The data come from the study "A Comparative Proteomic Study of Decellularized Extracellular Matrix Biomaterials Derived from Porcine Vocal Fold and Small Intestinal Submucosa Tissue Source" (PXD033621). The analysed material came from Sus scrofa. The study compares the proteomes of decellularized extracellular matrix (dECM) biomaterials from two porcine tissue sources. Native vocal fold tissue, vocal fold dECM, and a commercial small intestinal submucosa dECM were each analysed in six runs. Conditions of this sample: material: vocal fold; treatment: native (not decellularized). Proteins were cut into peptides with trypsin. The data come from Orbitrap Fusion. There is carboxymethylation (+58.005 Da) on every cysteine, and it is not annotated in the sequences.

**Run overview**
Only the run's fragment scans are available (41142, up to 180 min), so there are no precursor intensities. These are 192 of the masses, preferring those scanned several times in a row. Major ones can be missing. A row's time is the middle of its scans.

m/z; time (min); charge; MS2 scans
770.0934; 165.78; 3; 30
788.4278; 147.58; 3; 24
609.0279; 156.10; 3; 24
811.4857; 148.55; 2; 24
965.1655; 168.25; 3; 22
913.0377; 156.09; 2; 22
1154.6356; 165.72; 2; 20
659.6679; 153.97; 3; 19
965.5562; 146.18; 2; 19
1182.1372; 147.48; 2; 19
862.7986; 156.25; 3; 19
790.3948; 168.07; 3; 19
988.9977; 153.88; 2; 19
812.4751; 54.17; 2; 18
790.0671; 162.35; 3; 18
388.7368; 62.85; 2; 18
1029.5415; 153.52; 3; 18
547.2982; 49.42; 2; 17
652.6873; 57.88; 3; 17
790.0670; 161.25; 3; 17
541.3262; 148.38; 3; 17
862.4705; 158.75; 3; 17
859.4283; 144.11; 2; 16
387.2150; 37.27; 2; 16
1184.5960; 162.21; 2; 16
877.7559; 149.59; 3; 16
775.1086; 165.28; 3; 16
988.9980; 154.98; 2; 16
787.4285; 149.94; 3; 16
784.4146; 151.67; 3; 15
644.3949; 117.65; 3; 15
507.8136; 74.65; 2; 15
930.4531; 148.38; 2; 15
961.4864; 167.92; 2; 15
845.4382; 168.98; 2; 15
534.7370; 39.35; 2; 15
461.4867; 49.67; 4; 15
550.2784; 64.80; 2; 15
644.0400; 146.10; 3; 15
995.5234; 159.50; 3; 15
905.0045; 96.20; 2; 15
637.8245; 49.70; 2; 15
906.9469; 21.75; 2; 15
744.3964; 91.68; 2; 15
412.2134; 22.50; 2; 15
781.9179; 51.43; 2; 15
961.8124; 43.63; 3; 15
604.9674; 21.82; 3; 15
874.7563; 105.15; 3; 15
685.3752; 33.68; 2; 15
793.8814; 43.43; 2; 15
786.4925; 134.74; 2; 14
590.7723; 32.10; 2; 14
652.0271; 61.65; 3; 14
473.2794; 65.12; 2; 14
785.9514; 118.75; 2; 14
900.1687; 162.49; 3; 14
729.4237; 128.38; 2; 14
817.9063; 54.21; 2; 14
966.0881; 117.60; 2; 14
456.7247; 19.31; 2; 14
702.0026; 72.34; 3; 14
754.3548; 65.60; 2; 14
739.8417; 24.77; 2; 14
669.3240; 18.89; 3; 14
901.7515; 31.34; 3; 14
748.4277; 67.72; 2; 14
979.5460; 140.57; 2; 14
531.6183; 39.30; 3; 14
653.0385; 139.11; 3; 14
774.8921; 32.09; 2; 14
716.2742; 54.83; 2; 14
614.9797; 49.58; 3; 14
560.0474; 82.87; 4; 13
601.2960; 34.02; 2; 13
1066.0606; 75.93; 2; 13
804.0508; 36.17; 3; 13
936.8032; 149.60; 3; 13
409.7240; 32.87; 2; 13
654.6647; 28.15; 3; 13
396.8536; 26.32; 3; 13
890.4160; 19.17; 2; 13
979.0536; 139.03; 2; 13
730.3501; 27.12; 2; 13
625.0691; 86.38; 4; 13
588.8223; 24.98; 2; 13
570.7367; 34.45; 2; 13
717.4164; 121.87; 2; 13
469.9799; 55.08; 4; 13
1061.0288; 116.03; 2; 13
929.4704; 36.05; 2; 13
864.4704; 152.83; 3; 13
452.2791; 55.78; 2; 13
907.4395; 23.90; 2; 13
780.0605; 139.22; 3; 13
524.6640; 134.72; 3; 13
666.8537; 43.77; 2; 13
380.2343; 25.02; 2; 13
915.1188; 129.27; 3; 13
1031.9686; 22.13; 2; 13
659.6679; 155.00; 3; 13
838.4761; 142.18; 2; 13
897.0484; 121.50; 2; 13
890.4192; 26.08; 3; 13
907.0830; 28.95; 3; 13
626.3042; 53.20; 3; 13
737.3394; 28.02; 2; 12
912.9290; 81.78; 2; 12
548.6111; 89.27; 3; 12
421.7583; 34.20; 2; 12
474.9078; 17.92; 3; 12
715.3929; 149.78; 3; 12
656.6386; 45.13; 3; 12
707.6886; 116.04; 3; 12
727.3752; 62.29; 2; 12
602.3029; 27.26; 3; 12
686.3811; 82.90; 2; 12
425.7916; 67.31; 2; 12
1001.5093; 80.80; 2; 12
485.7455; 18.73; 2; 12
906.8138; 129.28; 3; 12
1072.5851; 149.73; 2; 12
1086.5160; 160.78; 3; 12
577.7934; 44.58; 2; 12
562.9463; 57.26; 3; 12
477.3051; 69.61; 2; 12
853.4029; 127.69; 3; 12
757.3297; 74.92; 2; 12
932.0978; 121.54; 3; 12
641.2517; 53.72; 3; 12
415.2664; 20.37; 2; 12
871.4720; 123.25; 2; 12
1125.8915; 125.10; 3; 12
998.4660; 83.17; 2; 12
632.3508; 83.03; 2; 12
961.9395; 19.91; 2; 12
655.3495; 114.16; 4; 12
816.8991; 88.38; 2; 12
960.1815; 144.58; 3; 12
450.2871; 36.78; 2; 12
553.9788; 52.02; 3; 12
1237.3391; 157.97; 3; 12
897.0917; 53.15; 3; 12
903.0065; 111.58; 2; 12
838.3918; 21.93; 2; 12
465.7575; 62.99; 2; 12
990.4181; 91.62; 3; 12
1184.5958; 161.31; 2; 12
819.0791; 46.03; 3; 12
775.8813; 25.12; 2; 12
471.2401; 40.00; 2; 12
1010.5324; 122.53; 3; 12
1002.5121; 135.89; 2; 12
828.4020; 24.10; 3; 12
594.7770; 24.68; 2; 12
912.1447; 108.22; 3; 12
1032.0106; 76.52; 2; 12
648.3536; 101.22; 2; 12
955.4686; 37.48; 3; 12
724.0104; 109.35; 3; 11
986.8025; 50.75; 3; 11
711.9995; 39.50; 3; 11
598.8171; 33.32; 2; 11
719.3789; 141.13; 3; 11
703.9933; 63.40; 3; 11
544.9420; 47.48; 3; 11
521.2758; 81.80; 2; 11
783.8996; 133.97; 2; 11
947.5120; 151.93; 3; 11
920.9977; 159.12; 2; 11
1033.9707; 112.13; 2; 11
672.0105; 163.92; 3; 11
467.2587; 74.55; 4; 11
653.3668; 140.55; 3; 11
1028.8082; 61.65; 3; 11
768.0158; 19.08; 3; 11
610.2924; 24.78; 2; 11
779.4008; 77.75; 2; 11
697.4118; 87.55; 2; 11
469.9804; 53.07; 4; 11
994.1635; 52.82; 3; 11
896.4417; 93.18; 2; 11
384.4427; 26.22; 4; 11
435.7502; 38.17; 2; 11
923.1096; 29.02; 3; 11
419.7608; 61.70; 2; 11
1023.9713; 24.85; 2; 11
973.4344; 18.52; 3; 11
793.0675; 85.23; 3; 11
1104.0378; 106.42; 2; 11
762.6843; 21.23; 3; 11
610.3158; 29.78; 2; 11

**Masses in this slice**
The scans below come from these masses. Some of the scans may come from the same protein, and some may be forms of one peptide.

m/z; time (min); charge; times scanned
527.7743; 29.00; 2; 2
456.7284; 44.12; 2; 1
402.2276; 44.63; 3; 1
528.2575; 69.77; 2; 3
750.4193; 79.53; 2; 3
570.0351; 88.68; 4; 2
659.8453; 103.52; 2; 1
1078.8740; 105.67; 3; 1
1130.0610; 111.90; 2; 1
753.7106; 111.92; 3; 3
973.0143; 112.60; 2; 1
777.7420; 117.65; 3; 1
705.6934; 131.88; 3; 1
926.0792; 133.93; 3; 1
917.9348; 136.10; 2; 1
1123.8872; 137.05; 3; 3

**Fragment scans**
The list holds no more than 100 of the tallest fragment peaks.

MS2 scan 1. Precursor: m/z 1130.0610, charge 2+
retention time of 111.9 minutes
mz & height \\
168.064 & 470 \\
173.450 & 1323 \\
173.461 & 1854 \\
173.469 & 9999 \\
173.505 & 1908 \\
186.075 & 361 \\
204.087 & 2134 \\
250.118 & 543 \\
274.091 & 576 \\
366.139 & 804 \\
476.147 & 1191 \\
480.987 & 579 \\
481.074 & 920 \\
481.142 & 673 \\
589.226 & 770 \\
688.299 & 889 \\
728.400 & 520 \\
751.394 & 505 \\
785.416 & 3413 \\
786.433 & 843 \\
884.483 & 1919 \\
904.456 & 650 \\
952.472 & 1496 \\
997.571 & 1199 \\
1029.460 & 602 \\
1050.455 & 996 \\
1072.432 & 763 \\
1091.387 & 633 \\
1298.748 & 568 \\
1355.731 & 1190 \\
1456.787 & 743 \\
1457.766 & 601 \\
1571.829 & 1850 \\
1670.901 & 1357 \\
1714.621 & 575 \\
Fragment ions: y6+ = 728.400, y7+ = 785.416, y8+ = 884.483, y9+ = 997.571, y12+ = 1298.748, y13+ = 1355.731, y14+ = 1456.787, y15+ = 1571.829, y15++ = 786.433, y16+ = 1670.901, b5+ = 476.147, b6+ = 589.226, b7+ = 688.299
ID: GGCEAIVDTGTSLIVGPVEEVR
Confidence in the match: very likely, 90%
Alternatives: none

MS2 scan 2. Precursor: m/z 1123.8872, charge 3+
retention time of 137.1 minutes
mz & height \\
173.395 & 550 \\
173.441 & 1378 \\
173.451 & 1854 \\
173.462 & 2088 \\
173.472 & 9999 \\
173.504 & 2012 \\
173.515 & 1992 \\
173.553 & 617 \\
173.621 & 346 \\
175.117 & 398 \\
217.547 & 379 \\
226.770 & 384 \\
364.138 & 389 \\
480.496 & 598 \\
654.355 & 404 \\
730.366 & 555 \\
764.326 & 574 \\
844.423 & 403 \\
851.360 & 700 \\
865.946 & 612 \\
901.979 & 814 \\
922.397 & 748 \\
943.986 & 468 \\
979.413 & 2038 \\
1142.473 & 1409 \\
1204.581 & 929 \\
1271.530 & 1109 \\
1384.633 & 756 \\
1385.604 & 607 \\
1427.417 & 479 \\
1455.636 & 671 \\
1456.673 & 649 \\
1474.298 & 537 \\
Fragment ions: y1+ = 175.117, y6+ = 764.326, y7+ = 851.360, y8+ = 922.397, y9+ = 979.413, y10+ = 1142.473, y11+ = 1271.530, y13+ = 1455.636, b18++ = 865.946
ID: VLGAHIIGPGAGEMINEAALALEYGASCEDIAR
Confidence in the match: very likely, 90%
Alternatives: none

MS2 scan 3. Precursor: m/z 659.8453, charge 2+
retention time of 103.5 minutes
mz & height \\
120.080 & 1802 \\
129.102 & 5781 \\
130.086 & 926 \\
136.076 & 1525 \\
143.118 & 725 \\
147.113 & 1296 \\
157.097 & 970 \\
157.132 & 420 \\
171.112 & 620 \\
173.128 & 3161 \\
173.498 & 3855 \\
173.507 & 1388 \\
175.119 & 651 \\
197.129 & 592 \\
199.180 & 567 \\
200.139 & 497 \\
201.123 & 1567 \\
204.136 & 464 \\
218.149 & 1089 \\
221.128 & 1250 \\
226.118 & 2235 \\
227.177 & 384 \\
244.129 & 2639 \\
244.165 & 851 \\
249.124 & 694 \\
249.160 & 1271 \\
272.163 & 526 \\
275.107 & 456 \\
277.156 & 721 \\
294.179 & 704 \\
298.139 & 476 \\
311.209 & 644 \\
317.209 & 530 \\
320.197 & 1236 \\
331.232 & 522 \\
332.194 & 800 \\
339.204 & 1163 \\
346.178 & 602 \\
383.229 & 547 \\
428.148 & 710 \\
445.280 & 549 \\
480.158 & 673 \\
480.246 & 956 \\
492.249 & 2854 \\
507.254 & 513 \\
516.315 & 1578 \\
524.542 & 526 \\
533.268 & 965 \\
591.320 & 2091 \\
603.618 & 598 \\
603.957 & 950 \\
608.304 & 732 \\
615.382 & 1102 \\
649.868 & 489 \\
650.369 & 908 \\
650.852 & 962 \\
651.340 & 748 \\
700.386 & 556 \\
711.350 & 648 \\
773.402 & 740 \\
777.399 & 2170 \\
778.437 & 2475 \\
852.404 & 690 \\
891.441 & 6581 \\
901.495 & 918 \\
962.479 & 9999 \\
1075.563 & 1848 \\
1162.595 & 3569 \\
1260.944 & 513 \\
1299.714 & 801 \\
Fragment ions: y1+ = 147.113, y2+ = 218.149, y3+ = 331.232, y4+ = 492.249, y5+ = 591.320, y6+ = 777.399, y7+ = 891.441, y8+ = 962.479, y9+ = 1075.563, y10+ = 1162.595, b2+ = 157.097, b3+ = 244.129, y1-NH3+ = 130.086, y2-H2O+ = 200.139, y2-NH3+ = 201.123, b3-H2O+ = 226.118, b4-H2O+ = 339.204, b7-NH3+ = 711.350, a2+ = 129.102, SLA internal = 272.163, CL internal = 275.107
ID: GVSLANWVCLAK
Confidence in the match: near certain, 99%
Alternatives: none

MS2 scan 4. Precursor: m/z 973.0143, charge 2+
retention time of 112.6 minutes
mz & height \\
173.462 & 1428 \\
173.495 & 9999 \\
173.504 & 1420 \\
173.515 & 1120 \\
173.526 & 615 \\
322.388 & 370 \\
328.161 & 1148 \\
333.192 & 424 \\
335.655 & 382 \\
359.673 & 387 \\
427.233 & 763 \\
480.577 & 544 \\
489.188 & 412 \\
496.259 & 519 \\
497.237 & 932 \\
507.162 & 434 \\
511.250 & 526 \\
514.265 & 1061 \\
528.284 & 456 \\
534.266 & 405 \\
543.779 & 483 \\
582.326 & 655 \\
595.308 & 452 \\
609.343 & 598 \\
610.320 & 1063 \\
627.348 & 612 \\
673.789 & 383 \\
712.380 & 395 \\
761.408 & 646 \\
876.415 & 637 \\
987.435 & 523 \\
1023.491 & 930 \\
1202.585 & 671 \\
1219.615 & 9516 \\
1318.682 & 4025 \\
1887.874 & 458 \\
Fragment ions: y4+ = 534.266, y6+ = 761.408, y7+ = 876.415, y8+ = 1023.491, y10+ = 1219.615, y10++ = 610.320, y11+ = 1318.682, b5+ = 528.284, b6+ = 627.348, y10-NH3+ = 1202.585, b5-NH3+ = 511.250, b6-H2O+ = 609.343, VNN internal = 328.161, VNNV internal = 427.233
ID: ISVNNVVPVFDNLMQQK
Confidence in the match: very likely, 90%
Alternatives: none

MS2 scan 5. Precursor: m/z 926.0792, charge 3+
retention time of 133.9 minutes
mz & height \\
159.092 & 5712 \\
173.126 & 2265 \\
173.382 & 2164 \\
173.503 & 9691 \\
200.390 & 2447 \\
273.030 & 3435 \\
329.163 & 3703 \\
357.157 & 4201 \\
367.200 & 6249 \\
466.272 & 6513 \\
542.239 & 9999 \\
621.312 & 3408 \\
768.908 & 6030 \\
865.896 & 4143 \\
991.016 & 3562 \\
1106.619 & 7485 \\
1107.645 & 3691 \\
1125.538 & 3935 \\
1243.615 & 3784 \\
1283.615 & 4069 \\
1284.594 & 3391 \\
Fragment ions: y3+ = 367.200, y4+ = 466.272, y10+ = 1125.538, y12+ = 1283.615, b3+ = 357.157, b5+ = 542.239, a3+ = 329.163, Imm-W = 159.092
ID: [+42.0106]-AGWNAYIDNLM[+15.9949]ADGTCQDAAIVGYK
Confidence in the match: very likely, 90%
Alternatives: none

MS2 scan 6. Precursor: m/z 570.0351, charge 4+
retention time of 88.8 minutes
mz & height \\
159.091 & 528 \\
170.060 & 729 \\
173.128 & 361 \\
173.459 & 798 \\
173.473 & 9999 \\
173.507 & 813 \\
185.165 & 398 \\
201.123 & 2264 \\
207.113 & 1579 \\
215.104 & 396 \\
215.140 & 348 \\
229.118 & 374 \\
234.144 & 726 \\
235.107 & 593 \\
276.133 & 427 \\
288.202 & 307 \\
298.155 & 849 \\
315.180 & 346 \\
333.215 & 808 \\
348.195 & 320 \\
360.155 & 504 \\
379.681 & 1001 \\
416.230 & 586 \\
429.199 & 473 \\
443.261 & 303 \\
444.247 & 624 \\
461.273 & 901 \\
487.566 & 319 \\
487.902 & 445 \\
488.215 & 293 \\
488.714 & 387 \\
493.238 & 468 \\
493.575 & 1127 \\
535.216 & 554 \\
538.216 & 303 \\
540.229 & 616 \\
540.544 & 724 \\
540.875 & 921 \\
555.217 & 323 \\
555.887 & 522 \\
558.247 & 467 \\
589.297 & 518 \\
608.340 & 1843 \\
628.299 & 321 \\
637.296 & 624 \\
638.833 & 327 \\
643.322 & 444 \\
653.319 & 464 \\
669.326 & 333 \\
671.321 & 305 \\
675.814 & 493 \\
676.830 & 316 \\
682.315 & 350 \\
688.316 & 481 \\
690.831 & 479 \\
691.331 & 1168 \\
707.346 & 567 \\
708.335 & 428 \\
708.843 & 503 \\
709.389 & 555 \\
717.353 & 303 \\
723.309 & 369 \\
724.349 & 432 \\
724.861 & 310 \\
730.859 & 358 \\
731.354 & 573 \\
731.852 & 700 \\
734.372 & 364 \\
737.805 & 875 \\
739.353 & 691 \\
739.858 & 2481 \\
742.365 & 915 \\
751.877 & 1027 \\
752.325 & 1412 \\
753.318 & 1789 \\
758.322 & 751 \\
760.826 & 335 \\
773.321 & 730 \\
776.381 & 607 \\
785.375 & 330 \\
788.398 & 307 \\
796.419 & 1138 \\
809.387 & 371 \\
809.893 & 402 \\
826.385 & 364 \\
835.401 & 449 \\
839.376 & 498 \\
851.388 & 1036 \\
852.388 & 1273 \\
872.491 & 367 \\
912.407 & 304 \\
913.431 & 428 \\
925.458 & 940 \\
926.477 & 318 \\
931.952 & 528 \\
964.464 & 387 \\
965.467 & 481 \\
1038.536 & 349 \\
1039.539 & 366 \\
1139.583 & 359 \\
Fragment ions: y2+ = 234.144, y3+ = 333.215, y4+ = 461.273, y5+ = 608.340, y6+ = 709.389, y7+ = 796.419, y8+ = 925.458, y9+ = 1038.536, y10+ = 1139.583, y11++ = 638.833, y13++ = 751.877, y14++ = 809.387, b2+ = 315.180, b3+ = 416.230, b11++ = 676.830, b14++ = 835.401, y4-H2O+ = 443.261, y4-NH3+ = 444.247, b2-NH3+ = 298.155, b5-NH3+ = 643.322, b6-NH3++ = 379.681, b14-H2O++ = 826.385, b16-NH3++ = 964.464, PFD internal = 360.155, PFDPEH internal = 723.309, Imm-W = 159.091, y14++ M+1 = 809.893, y9+ M+1 = 1039.539
ID: WKTPFDPEHTIESTFQVSK
Confidence in the match: near certain, 99%
Alternatives: none

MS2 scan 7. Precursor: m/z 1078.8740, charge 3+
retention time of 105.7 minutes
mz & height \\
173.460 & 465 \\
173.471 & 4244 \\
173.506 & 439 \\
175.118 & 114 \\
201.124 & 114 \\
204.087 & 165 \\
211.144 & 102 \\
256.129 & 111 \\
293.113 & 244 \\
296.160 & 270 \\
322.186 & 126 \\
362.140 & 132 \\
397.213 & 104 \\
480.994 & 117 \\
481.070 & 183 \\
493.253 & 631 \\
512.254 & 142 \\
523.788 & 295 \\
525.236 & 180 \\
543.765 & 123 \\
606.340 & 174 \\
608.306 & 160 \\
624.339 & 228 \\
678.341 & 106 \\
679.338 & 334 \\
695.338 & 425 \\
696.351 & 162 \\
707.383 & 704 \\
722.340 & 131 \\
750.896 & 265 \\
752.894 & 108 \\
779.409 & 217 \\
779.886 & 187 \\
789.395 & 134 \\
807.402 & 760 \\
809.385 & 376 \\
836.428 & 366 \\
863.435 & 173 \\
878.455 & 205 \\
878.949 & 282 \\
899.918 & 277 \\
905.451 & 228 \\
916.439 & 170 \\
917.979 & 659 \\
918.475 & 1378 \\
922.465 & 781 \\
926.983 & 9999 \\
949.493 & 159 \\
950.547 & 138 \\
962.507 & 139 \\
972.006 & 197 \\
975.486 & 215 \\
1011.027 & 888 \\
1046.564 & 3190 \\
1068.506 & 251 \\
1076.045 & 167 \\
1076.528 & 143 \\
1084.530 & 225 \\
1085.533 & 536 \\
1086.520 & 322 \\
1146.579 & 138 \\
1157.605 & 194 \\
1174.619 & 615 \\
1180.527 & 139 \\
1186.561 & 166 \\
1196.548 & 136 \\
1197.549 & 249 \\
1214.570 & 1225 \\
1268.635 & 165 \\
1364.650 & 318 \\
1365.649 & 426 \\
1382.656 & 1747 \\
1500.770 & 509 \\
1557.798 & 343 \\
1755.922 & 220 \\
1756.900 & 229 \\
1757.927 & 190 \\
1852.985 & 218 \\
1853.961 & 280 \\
Fragment ions: y1+ = 175.118, y2+ = 322.186, y4+ = 493.253, y5+ = 606.340, y6+ = 707.383, y7+ = 836.428, y8+ = 949.493, y9+ = 1046.564, y9++ = 523.788, y10+ = 1174.619, y13+ = 1500.770, y13++ = 750.896, y14+ = 1557.798, y14++ = 779.409, y16+ = 1755.922, y16++ = 878.455, y17+ = 1852.985, y17++ = 926.983, y18++ = 962.507, y19++ = 1011.027, b5+ = 525.236, b7+ = 695.338, b8+ = 809.385, b9+ = 922.465, b10+ = 1085.533, b11+ = 1214.570, b13+ = 1382.656, y10-NH3+ = 1157.605, y17-H2O++ = 917.979, y17-NH3++ = 918.475, b9-NH3+ = 905.451, b10-NH3+ = 1068.506, b11-H2O+ = 1196.548, b11-NH3+ = 1197.549, b13-H2O+ = 1364.650, b13-NH3+ = 1365.649, PL internal = 211.144, PTG internal = 256.129, YE internal = 293.113, PPT internal = 296.160, PNPEGI internal = 608.306, PEGINI internal = 624.339, y16++ M+1 = 878.949
ID: SPNPEGINIYEPAPPTGPTQQPLETLGNFR
Confidence in the match: near certain, 99%
Alternatives: none

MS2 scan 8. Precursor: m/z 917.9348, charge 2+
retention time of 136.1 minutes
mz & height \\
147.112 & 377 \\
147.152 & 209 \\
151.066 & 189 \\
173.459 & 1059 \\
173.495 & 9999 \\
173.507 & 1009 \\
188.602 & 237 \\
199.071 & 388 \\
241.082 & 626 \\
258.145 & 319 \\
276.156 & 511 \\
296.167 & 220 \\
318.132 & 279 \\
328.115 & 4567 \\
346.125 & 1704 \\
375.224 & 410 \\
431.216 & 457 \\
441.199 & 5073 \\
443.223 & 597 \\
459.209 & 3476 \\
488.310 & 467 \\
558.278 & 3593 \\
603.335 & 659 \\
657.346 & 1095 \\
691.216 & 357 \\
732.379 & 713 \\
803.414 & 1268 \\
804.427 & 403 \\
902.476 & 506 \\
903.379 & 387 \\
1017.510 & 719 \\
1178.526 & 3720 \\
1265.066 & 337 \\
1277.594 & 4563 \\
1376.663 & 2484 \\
Fragment ions: y1+ = 147.112, y2+ = 276.156, y3+ = 375.224, y4+ = 488.310, y5+ = 603.335, y6+ = 732.379, y7+ = 803.414, y8+ = 902.476, y9+ = 1017.510, y10+ = 1178.526, y11+ = 1277.594, y12+ = 1376.663, b3+ = 346.125, b4+ = 459.209, b5+ = 558.278, b6+ = 657.346, y2-H2O+ = 258.145, b2-H2O+ = 241.082, b3-H2O+ = 328.115, b4-H2O+ = 441.199, a3+ = 318.132, a4+ = 431.216
ID: [+42.0106]-SESLVVCDVAEDLVEK
Confidence in the match: near certain, 99%
Alternatives: none

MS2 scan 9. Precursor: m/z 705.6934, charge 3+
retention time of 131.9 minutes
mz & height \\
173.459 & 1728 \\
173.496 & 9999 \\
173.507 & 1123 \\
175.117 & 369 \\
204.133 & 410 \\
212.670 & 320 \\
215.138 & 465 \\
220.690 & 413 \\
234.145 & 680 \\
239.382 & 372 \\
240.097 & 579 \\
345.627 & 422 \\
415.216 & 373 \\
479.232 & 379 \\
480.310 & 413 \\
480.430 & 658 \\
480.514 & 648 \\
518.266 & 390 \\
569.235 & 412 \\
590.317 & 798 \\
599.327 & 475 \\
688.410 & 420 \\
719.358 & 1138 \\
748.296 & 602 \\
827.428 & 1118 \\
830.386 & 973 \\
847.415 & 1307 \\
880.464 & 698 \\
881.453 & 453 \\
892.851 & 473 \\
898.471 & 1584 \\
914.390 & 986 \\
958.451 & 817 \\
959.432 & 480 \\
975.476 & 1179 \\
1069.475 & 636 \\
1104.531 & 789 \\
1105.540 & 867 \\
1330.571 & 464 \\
Fragment ions: y2+ = 234.145, y5+ = 590.317, y6+ = 719.358, y7+ = 847.415, y8+ = 975.476, y9+ = 1104.531, b6+ = 599.327, b8+ = 827.428, b9+ = 898.471, y7-NH3+ = 830.386, y8-NH3+ = 958.451, y8-H2O++ = 479.232, b9-H2O+ = 880.464, y9+ M+1 = 1105.540
ID: TPMGIVLDALEQQEENISK
Confidence in the match: near certain, 99%
Alternatives: none

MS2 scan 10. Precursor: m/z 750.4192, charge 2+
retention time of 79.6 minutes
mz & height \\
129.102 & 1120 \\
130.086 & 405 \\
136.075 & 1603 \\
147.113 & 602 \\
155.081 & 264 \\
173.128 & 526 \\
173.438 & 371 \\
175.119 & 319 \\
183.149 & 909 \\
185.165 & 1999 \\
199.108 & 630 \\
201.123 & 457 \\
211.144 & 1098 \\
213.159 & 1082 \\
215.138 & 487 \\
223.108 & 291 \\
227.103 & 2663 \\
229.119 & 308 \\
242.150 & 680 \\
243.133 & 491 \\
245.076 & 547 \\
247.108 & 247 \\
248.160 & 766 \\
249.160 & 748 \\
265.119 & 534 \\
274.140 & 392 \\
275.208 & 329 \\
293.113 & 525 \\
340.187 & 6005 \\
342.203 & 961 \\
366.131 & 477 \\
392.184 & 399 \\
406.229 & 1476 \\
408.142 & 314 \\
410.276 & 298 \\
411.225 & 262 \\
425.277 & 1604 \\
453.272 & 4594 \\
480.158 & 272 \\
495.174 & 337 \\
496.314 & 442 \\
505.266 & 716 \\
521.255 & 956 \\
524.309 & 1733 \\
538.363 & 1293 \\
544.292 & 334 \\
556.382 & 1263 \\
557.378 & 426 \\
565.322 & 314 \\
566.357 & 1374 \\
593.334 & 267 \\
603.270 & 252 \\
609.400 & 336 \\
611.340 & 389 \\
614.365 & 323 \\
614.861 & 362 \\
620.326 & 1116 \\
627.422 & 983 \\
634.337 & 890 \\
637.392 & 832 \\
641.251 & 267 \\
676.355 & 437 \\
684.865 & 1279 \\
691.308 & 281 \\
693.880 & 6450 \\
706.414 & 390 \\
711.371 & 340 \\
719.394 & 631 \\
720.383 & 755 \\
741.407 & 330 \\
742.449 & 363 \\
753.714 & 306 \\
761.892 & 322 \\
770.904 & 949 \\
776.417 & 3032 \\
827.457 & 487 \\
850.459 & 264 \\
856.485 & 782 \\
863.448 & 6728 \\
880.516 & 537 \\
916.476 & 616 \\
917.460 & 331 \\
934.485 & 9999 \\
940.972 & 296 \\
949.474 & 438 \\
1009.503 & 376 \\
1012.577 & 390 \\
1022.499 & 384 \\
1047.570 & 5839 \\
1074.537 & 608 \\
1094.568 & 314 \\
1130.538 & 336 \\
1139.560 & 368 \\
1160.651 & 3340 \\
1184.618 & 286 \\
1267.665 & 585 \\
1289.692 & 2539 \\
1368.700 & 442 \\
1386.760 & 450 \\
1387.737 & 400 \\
Fragment ions: y1+ = 147.113, y2+ = 248.160, y4+ = 406.229, y5+ = 521.255, y6+ = 620.326, y7+ = 719.394, y8+ = 776.417, y9+ = 863.448, y10+ = 934.485, y11+ = 1047.570, y12+ = 1160.651, y13+ = 1289.692, y14+ = 1386.760, y14++ = 693.880, b2+ = 211.144, b3+ = 340.187, b4+ = 453.272, b5+ = 566.357, b6+ = 637.392, b9+ = 880.516, y1-H2O+ = 129.102, y1-NH3+ = 130.086, y10-H2O+ = 916.476, y10-NH3+ = 917.460, b7-H2O+ = 706.414, a2+ = 183.149, a4+ = 425.277, a5+ = 538.363, a6+ = 609.400, PE-CO internal = 199.108, EL-CO internal = 215.138, PE internal = 227.103, EL internal = 243.133, PELLA internal = 524.309, PELLAS internal = 611.340
ID: IPELLASGVVDSATK
Confidence in the match: near certain, 99%
Alternatives: none

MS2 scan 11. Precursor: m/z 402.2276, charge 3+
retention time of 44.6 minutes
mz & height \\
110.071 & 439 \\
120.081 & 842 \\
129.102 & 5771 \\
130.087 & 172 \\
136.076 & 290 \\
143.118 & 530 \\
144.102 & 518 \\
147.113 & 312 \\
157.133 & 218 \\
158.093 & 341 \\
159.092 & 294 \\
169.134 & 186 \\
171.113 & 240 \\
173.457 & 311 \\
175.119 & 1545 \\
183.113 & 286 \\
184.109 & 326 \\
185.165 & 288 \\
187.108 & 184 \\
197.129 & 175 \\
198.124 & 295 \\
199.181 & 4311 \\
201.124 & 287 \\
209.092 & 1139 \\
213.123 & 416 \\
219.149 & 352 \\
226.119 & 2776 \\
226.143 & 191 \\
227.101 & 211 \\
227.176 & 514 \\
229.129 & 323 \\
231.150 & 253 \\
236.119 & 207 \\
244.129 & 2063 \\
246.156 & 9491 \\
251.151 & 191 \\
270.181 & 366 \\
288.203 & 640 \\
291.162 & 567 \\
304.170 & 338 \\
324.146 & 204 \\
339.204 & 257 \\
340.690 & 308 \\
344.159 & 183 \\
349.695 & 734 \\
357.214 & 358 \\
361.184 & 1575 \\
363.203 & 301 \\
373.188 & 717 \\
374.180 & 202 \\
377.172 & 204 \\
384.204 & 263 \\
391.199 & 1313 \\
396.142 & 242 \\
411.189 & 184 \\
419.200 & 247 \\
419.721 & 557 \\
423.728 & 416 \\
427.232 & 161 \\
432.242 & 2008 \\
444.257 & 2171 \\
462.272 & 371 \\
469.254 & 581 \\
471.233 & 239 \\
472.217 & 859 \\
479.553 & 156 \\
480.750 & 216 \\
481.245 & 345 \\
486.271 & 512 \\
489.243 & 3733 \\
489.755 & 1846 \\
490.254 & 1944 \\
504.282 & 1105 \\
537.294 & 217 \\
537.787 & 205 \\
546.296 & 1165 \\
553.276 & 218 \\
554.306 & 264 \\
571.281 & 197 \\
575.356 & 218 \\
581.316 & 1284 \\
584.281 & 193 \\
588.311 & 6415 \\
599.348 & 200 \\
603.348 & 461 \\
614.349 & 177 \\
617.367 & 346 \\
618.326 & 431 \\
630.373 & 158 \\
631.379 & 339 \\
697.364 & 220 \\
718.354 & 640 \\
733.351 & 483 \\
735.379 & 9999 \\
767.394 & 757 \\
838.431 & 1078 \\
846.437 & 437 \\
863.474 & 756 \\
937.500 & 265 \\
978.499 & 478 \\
Fragment ions: y1+ = 175.119, y2+ = 246.156, y3+ = 361.184, y4+ = 489.243, y5+ = 588.311, y6+ = 735.379, y7+ = 863.474, y7++ = 432.242, y8+ = 978.499, y8++ = 489.755, y9++ = 546.296, b2+ = 227.176, b5+ = 617.367, y1-NH3+ = 158.093, y2-NH3+ = 229.129, y3-NH3+ = 344.159, y4-H2O+ = 471.233, y4-NH3+ = 472.217, y4-H2O++ = 236.119, y5-NH3+ = 571.281, y6-NH3+ = 718.354, y7-NH3++ = 423.728, y8-H2O++ = 480.750, y8-NH3++ = 481.245, y9-H2O++ = 537.294, y9-NH3++ = 537.787, a2+ = 199.181, DK internal = 244.129, LDK internal = 357.214, DKF internal = 391.199, LDKF internal = 504.282, Imm-F = 120.081, y8++ M+1 = 490.254
ID: LLDKFVQDAR
Confidence in the match: near certain, 99%
Alternatives: none

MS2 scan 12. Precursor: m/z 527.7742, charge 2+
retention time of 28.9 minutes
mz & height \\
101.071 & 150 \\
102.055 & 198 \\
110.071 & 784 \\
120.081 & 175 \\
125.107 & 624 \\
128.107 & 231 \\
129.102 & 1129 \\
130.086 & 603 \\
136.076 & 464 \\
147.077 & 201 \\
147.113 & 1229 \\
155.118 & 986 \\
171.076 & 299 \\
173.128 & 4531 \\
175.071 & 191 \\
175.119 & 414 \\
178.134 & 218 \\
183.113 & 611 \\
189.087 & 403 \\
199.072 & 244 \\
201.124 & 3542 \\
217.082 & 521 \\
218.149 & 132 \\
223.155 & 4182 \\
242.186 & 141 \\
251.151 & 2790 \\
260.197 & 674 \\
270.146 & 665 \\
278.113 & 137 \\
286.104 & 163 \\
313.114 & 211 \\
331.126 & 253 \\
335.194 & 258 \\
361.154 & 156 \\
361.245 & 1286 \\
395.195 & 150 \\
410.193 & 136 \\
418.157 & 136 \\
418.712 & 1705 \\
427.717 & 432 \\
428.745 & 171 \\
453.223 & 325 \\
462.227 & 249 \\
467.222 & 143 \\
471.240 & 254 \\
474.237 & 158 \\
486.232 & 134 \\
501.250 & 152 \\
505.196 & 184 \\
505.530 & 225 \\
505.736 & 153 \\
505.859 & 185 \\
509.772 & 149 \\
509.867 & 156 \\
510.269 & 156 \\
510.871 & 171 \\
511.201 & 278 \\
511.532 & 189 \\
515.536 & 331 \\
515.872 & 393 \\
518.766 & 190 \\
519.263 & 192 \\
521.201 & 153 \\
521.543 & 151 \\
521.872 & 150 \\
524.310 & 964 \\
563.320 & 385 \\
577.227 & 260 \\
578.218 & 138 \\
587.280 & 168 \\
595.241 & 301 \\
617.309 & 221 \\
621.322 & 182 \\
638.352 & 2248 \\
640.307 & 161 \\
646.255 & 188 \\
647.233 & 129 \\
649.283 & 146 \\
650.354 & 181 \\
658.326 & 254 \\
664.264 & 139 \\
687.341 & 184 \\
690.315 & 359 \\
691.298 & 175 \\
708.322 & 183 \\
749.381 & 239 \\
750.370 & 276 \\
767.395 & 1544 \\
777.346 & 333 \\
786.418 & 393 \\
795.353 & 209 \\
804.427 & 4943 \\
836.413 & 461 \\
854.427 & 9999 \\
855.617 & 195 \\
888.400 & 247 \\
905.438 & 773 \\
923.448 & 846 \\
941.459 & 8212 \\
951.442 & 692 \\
Fragment ions: y1+ = 147.113, y2+ = 260.197, y3+ = 361.245, y4+ = 524.310, y5+ = 638.352, y6+ = 767.395, y7+ = 854.427, y7++ = 427.717, y8+ = 941.459, b2+ = 201.124, b7+ = 795.353, y1-H2O+ = 129.102, y1-NH3+ = 130.086, y2-H2O+ = 242.186, y5-NH3+ = 621.322, y6-H2O+ = 749.381, y6-NH3+ = 750.370, y7-H2O+ = 836.413, y7-H2O++ = 418.712, y8-H2O+ = 923.448, y8-H2O++ = 462.227, b2-H2O+ = 183.113, b3-H2O+ = 270.146, b7-H2O+ = 777.346, a2+ = 173.128, precursor-H2O++ = 518.766, precursor-NH3++ = 519.263, SS-CO internal = 147.077, SS internal = 175.071, SE-CO internal = 189.087, SE-H2O internal = 199.072, SE internal = 217.082, NY internal = 278.113, SEN-H2O internal = 313.114, SEN internal = 331.126, SSEN internal = 418.157, Imm-E = 102.055, Imm-Y = 136.076
ID: LSSENYTLK
Confidence in the match: near certain, 99%
Alternatives: none

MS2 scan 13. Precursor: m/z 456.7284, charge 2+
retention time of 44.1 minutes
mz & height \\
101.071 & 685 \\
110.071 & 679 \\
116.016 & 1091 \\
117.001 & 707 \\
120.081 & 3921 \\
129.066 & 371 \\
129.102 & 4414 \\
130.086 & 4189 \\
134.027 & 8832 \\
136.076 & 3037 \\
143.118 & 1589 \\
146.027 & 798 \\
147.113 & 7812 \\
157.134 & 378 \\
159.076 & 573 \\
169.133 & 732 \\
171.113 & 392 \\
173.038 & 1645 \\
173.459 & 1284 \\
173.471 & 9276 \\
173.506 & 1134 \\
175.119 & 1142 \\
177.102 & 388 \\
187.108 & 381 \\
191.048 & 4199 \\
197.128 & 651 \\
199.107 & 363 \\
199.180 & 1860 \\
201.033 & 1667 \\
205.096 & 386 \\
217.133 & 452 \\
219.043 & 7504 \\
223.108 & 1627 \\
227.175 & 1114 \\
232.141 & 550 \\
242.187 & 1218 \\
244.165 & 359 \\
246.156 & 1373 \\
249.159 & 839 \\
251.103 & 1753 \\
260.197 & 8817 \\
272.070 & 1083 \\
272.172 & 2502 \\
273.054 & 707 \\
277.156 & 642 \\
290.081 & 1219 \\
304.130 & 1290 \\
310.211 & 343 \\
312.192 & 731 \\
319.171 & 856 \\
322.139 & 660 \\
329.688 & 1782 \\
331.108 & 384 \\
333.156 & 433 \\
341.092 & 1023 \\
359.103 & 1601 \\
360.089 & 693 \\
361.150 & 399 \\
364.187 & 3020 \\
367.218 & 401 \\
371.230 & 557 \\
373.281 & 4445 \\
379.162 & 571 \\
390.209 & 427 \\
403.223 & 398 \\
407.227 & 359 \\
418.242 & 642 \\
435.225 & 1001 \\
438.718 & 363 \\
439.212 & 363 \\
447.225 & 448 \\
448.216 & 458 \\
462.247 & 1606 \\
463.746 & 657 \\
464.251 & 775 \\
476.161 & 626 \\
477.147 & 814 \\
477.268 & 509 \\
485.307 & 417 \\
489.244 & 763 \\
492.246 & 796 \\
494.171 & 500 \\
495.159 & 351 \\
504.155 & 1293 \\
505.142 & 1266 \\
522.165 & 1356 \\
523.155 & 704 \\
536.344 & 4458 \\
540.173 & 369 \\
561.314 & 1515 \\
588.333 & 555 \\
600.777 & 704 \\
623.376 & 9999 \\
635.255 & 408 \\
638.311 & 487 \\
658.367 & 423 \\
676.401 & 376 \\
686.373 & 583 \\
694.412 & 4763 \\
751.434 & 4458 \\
Fragment ions: y1+ = 147.113, y2+ = 260.197, y3+ = 373.281, y4+ = 536.344, y5+ = 623.376, y5++ = 312.192, y6+ = 694.412, y7+ = 751.434, b2+ = 219.043, b3+ = 290.081, b5+ = 540.173, y1-H2O+ = 129.102, y1-NH3+ = 130.086, y2-H2O+ = 242.187, y6-H2O+ = 676.401, y7-H2O++ = 367.218, b2-H2O+ = 201.033, b3-H2O+ = 272.070, b4-H2O+ = 359.103, b5-H2O+ = 522.165, b6-H2O+ = 635.255, a1+ = 134.027, a2+ = 191.048, precursor-NH3++ = 448.216, GA-CO internal = 101.071, GA internal = 129.066, AS internal = 159.076, IL-CO internal = 199.180, SY-CO internal = 223.108, IL internal = 227.175, YI-CO internal = 249.159, SY internal = 251.103, YI internal = 277.156, ASY-H2O internal = 304.130, ASY internal = 322.139, SYI internal = 364.187, GASY internal = 379.162, ASYI internal = 435.225, SYIL internal = 477.268, Imm-Y = 136.076
ID: CGASYILK
Confidence in the match: near certain, 99%
Alternatives: none

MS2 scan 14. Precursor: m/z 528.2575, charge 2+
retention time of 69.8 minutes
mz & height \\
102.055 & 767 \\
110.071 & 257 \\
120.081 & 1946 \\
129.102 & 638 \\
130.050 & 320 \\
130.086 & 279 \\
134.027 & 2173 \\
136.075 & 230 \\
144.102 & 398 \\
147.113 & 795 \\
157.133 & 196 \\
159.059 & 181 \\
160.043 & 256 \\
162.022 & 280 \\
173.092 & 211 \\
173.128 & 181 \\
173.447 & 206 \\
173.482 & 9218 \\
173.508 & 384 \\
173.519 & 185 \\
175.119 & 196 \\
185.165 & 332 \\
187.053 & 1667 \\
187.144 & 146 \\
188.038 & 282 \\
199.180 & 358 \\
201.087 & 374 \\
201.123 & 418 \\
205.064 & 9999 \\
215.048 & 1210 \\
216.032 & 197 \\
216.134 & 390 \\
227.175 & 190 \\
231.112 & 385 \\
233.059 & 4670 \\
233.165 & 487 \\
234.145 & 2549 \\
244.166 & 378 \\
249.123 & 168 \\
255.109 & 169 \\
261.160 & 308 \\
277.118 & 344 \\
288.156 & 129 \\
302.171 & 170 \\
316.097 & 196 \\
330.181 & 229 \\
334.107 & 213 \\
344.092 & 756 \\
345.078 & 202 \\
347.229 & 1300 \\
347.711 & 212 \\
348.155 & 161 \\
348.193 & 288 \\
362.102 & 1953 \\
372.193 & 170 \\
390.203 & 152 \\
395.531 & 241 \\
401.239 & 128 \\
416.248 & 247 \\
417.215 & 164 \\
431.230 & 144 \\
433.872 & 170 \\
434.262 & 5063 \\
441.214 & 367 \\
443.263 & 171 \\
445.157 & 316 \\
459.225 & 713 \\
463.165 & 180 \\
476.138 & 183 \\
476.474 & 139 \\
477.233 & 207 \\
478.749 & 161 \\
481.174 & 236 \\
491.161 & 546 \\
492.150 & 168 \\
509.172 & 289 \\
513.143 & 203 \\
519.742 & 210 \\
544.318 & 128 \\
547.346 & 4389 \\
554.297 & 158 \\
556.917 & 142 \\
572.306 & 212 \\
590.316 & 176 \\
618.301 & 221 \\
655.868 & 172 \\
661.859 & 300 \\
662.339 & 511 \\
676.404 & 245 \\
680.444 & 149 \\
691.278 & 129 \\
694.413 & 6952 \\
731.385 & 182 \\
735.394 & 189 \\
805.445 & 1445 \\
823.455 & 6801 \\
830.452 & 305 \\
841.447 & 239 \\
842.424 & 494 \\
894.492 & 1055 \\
Fragment ions: y1+ = 147.113, y2+ = 234.145, y3+ = 347.229, y4+ = 434.262, y5+ = 547.346, y6+ = 694.413, y6++ = 347.711, y7+ = 823.455, y8+ = 894.492, b2+ = 233.059, b3+ = 362.102, b4+ = 509.172, y1-H2O+ = 129.102, y1-NH3+ = 130.086, y2-H2O+ = 216.134, y4-H2O+ = 416.248, y6-H2O+ = 676.404, y7-H2O+ = 805.445, b2-H2O+ = 215.048, b3-H2O+ = 344.092, b4-H2O+ = 491.161, b6-H2O+ = 691.278, a1+ = 134.027, a2+ = 205.064, a3+ = 334.107, a4+ = 481.174, precursor-NH3++ = 519.742, AE-CO internal = 173.092, LS-CO internal = 173.128, AE internal = 201.087, LS internal = 201.123, FL-CO internal = 233.165, EF-CO internal = 249.123, FL internal = 261.160, EF internal = 277.118, SLS internal = 288.156, FLS-H2O internal = 330.181, AEF internal = 348.155, FLS internal = 348.193, EFL-H2O internal = 372.193, EFL internal = 390.203, LSLS internal = 401.239, EFLS internal = 477.233, Imm-E = 102.055, Imm-F = 120.081
ID: CAEFLSLSK
Confidence in the match: near certain, 99%
Alternatives: none

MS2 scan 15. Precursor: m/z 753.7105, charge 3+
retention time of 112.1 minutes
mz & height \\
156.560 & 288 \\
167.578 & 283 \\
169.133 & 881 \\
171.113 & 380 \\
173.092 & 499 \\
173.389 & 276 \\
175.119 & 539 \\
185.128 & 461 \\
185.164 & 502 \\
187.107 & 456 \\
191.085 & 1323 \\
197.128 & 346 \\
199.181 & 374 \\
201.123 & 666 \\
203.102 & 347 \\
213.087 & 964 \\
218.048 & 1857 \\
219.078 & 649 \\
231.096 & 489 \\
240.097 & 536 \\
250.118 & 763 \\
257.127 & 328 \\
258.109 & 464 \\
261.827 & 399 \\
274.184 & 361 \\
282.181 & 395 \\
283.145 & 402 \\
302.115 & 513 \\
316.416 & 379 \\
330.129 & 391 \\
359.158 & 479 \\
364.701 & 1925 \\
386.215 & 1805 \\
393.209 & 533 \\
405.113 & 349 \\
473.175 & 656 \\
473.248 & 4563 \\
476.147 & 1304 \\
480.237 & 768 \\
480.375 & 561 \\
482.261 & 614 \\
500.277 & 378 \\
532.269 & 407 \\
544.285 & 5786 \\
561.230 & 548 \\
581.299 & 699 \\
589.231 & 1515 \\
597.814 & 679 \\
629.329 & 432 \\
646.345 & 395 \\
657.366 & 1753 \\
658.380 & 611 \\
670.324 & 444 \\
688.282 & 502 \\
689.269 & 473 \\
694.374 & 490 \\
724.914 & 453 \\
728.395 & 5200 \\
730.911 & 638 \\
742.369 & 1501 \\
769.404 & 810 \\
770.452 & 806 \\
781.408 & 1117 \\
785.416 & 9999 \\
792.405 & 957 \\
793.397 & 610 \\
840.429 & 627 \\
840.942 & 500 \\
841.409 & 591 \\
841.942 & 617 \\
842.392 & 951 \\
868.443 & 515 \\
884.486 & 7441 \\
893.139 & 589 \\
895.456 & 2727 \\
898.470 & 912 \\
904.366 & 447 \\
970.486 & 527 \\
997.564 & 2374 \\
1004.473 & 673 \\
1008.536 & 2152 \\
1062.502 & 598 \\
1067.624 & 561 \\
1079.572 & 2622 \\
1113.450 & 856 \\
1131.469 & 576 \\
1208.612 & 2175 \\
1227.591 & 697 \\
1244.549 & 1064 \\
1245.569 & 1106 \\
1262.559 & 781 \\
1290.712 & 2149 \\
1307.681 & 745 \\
Same neutral mass as scan 1, in a different charge state and at about the same time. The peaks in common include that scan's b5+, b6+, y6+, y7+, y8+ and y9+.
Fragment ions: y1+ = 175.119, y2+ = 274.184, y4+ = 532.269, y6+ = 728.395, y6++ = 364.701, y7+ = 785.416, y7++ = 393.209, y8+ = 884.486, y9+ = 997.564, b4+ = 405.113, b5+ = 476.147, b6+ = 589.231, b9+ = 904.366, b13+ = 1262.559, b12-H2O+ = 1131.469, b13-H2O+ = 1244.549
ID: GGCEAIVDTGTSLIVGPVEEVR
Confidence in the match: near certain, 99%
Alternatives: none
Likely also present: LSVEALNSLTGEFK/2 at m/z 754.40, with b2+ = 201.123, y6+ = 694.374, y7+ = 781.408, y8+ = 895.456, y9+ = 1008.536, y10+ = 1079.572, y11+ = 1208.612, y12+ = 1307.681

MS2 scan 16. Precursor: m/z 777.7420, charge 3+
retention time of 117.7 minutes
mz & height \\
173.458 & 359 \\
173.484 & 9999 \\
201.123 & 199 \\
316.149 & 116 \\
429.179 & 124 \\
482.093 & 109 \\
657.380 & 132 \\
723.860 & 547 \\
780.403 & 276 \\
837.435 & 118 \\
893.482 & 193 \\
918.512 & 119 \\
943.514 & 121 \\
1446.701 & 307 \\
Fragment ions: y13+ = 1446.701, y13++ = 723.860, y14++ = 780.403, y16++ = 893.482, b3+ = 316.149, b4-H2O+ = 429.179, a2+ = 201.123
ID: DLSMVILLPDSIEDESTGLRK
Confidence in the match: toss-up, 60%
Alternatives: other [toss-up, 40%]

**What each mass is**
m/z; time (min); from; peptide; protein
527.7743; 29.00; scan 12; LSSENYTLK; CTSD
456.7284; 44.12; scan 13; CGASYILK; SERPINB1
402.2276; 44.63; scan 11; LLDKFVQDAR; Serpin domain-containing protein (A0A4X1SG15)
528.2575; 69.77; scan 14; CAEFLSLSK; ATP5PD
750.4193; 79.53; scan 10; IPELLASGVVDSATK; SERPINB1
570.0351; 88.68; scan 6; WKTPFDPEHTIESTFQVSK; Serpin domain-containing protein (A0A4X1SG15)
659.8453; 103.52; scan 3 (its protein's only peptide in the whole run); GVSLANWVCLAK; Lysozyme C-2 (P12068) (rests on one peptide)
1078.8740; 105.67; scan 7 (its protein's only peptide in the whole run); SPNPEGINIYEPAPPTGPTQQPLETLGNFR; NCCRP1 (rests on one peptide)
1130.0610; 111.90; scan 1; GGCEAIVDTGTSLIVGPVEEVR; a variant or close relative of CTSD
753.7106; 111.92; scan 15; GGCEAIVDTGTSLIVGPVEEVR; a variant or close relative of CTSD
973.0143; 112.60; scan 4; ISVNNVVPVFDNLMQQK; CTSD
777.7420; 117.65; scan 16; DLSMVILLPDSIEDESTGLRK (uncertain); SERPINB1, if the peptide is right
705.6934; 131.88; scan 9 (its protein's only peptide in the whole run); TPMGIVLDALEQQEENISK; ARL6IP5 (rests on one peptide)
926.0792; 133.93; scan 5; [+42.0106]-AGWNAYIDNLM[+15.9949]ADGTCQDAAIVGYK; PFN1
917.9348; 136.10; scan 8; [+42.0106]-SESLVVCDVAEDLVEK; GMFB
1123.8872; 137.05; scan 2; VLGAHIIGPGAGEMINEAALALEYGASCEDIAR; DLD

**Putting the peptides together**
- Scans 1, 4, 12 and 15: 3 peptides of Cathepsin D (CTSD, P00795) or of its close relatives.
- Scans 6 and 11: 2 peptides of Serpin domain-containing protein (A0A4X1SG15). These scans cover residues 147-156 and 215-233 of its 418 residues.
- Scans 10 and 13: 2 peptides of Leukocyte elastase inhibitor (SERPINB1, P80229). These scans cover residues 80-87 and 144-158 of its 378 residues. Scan 16 may belong here too.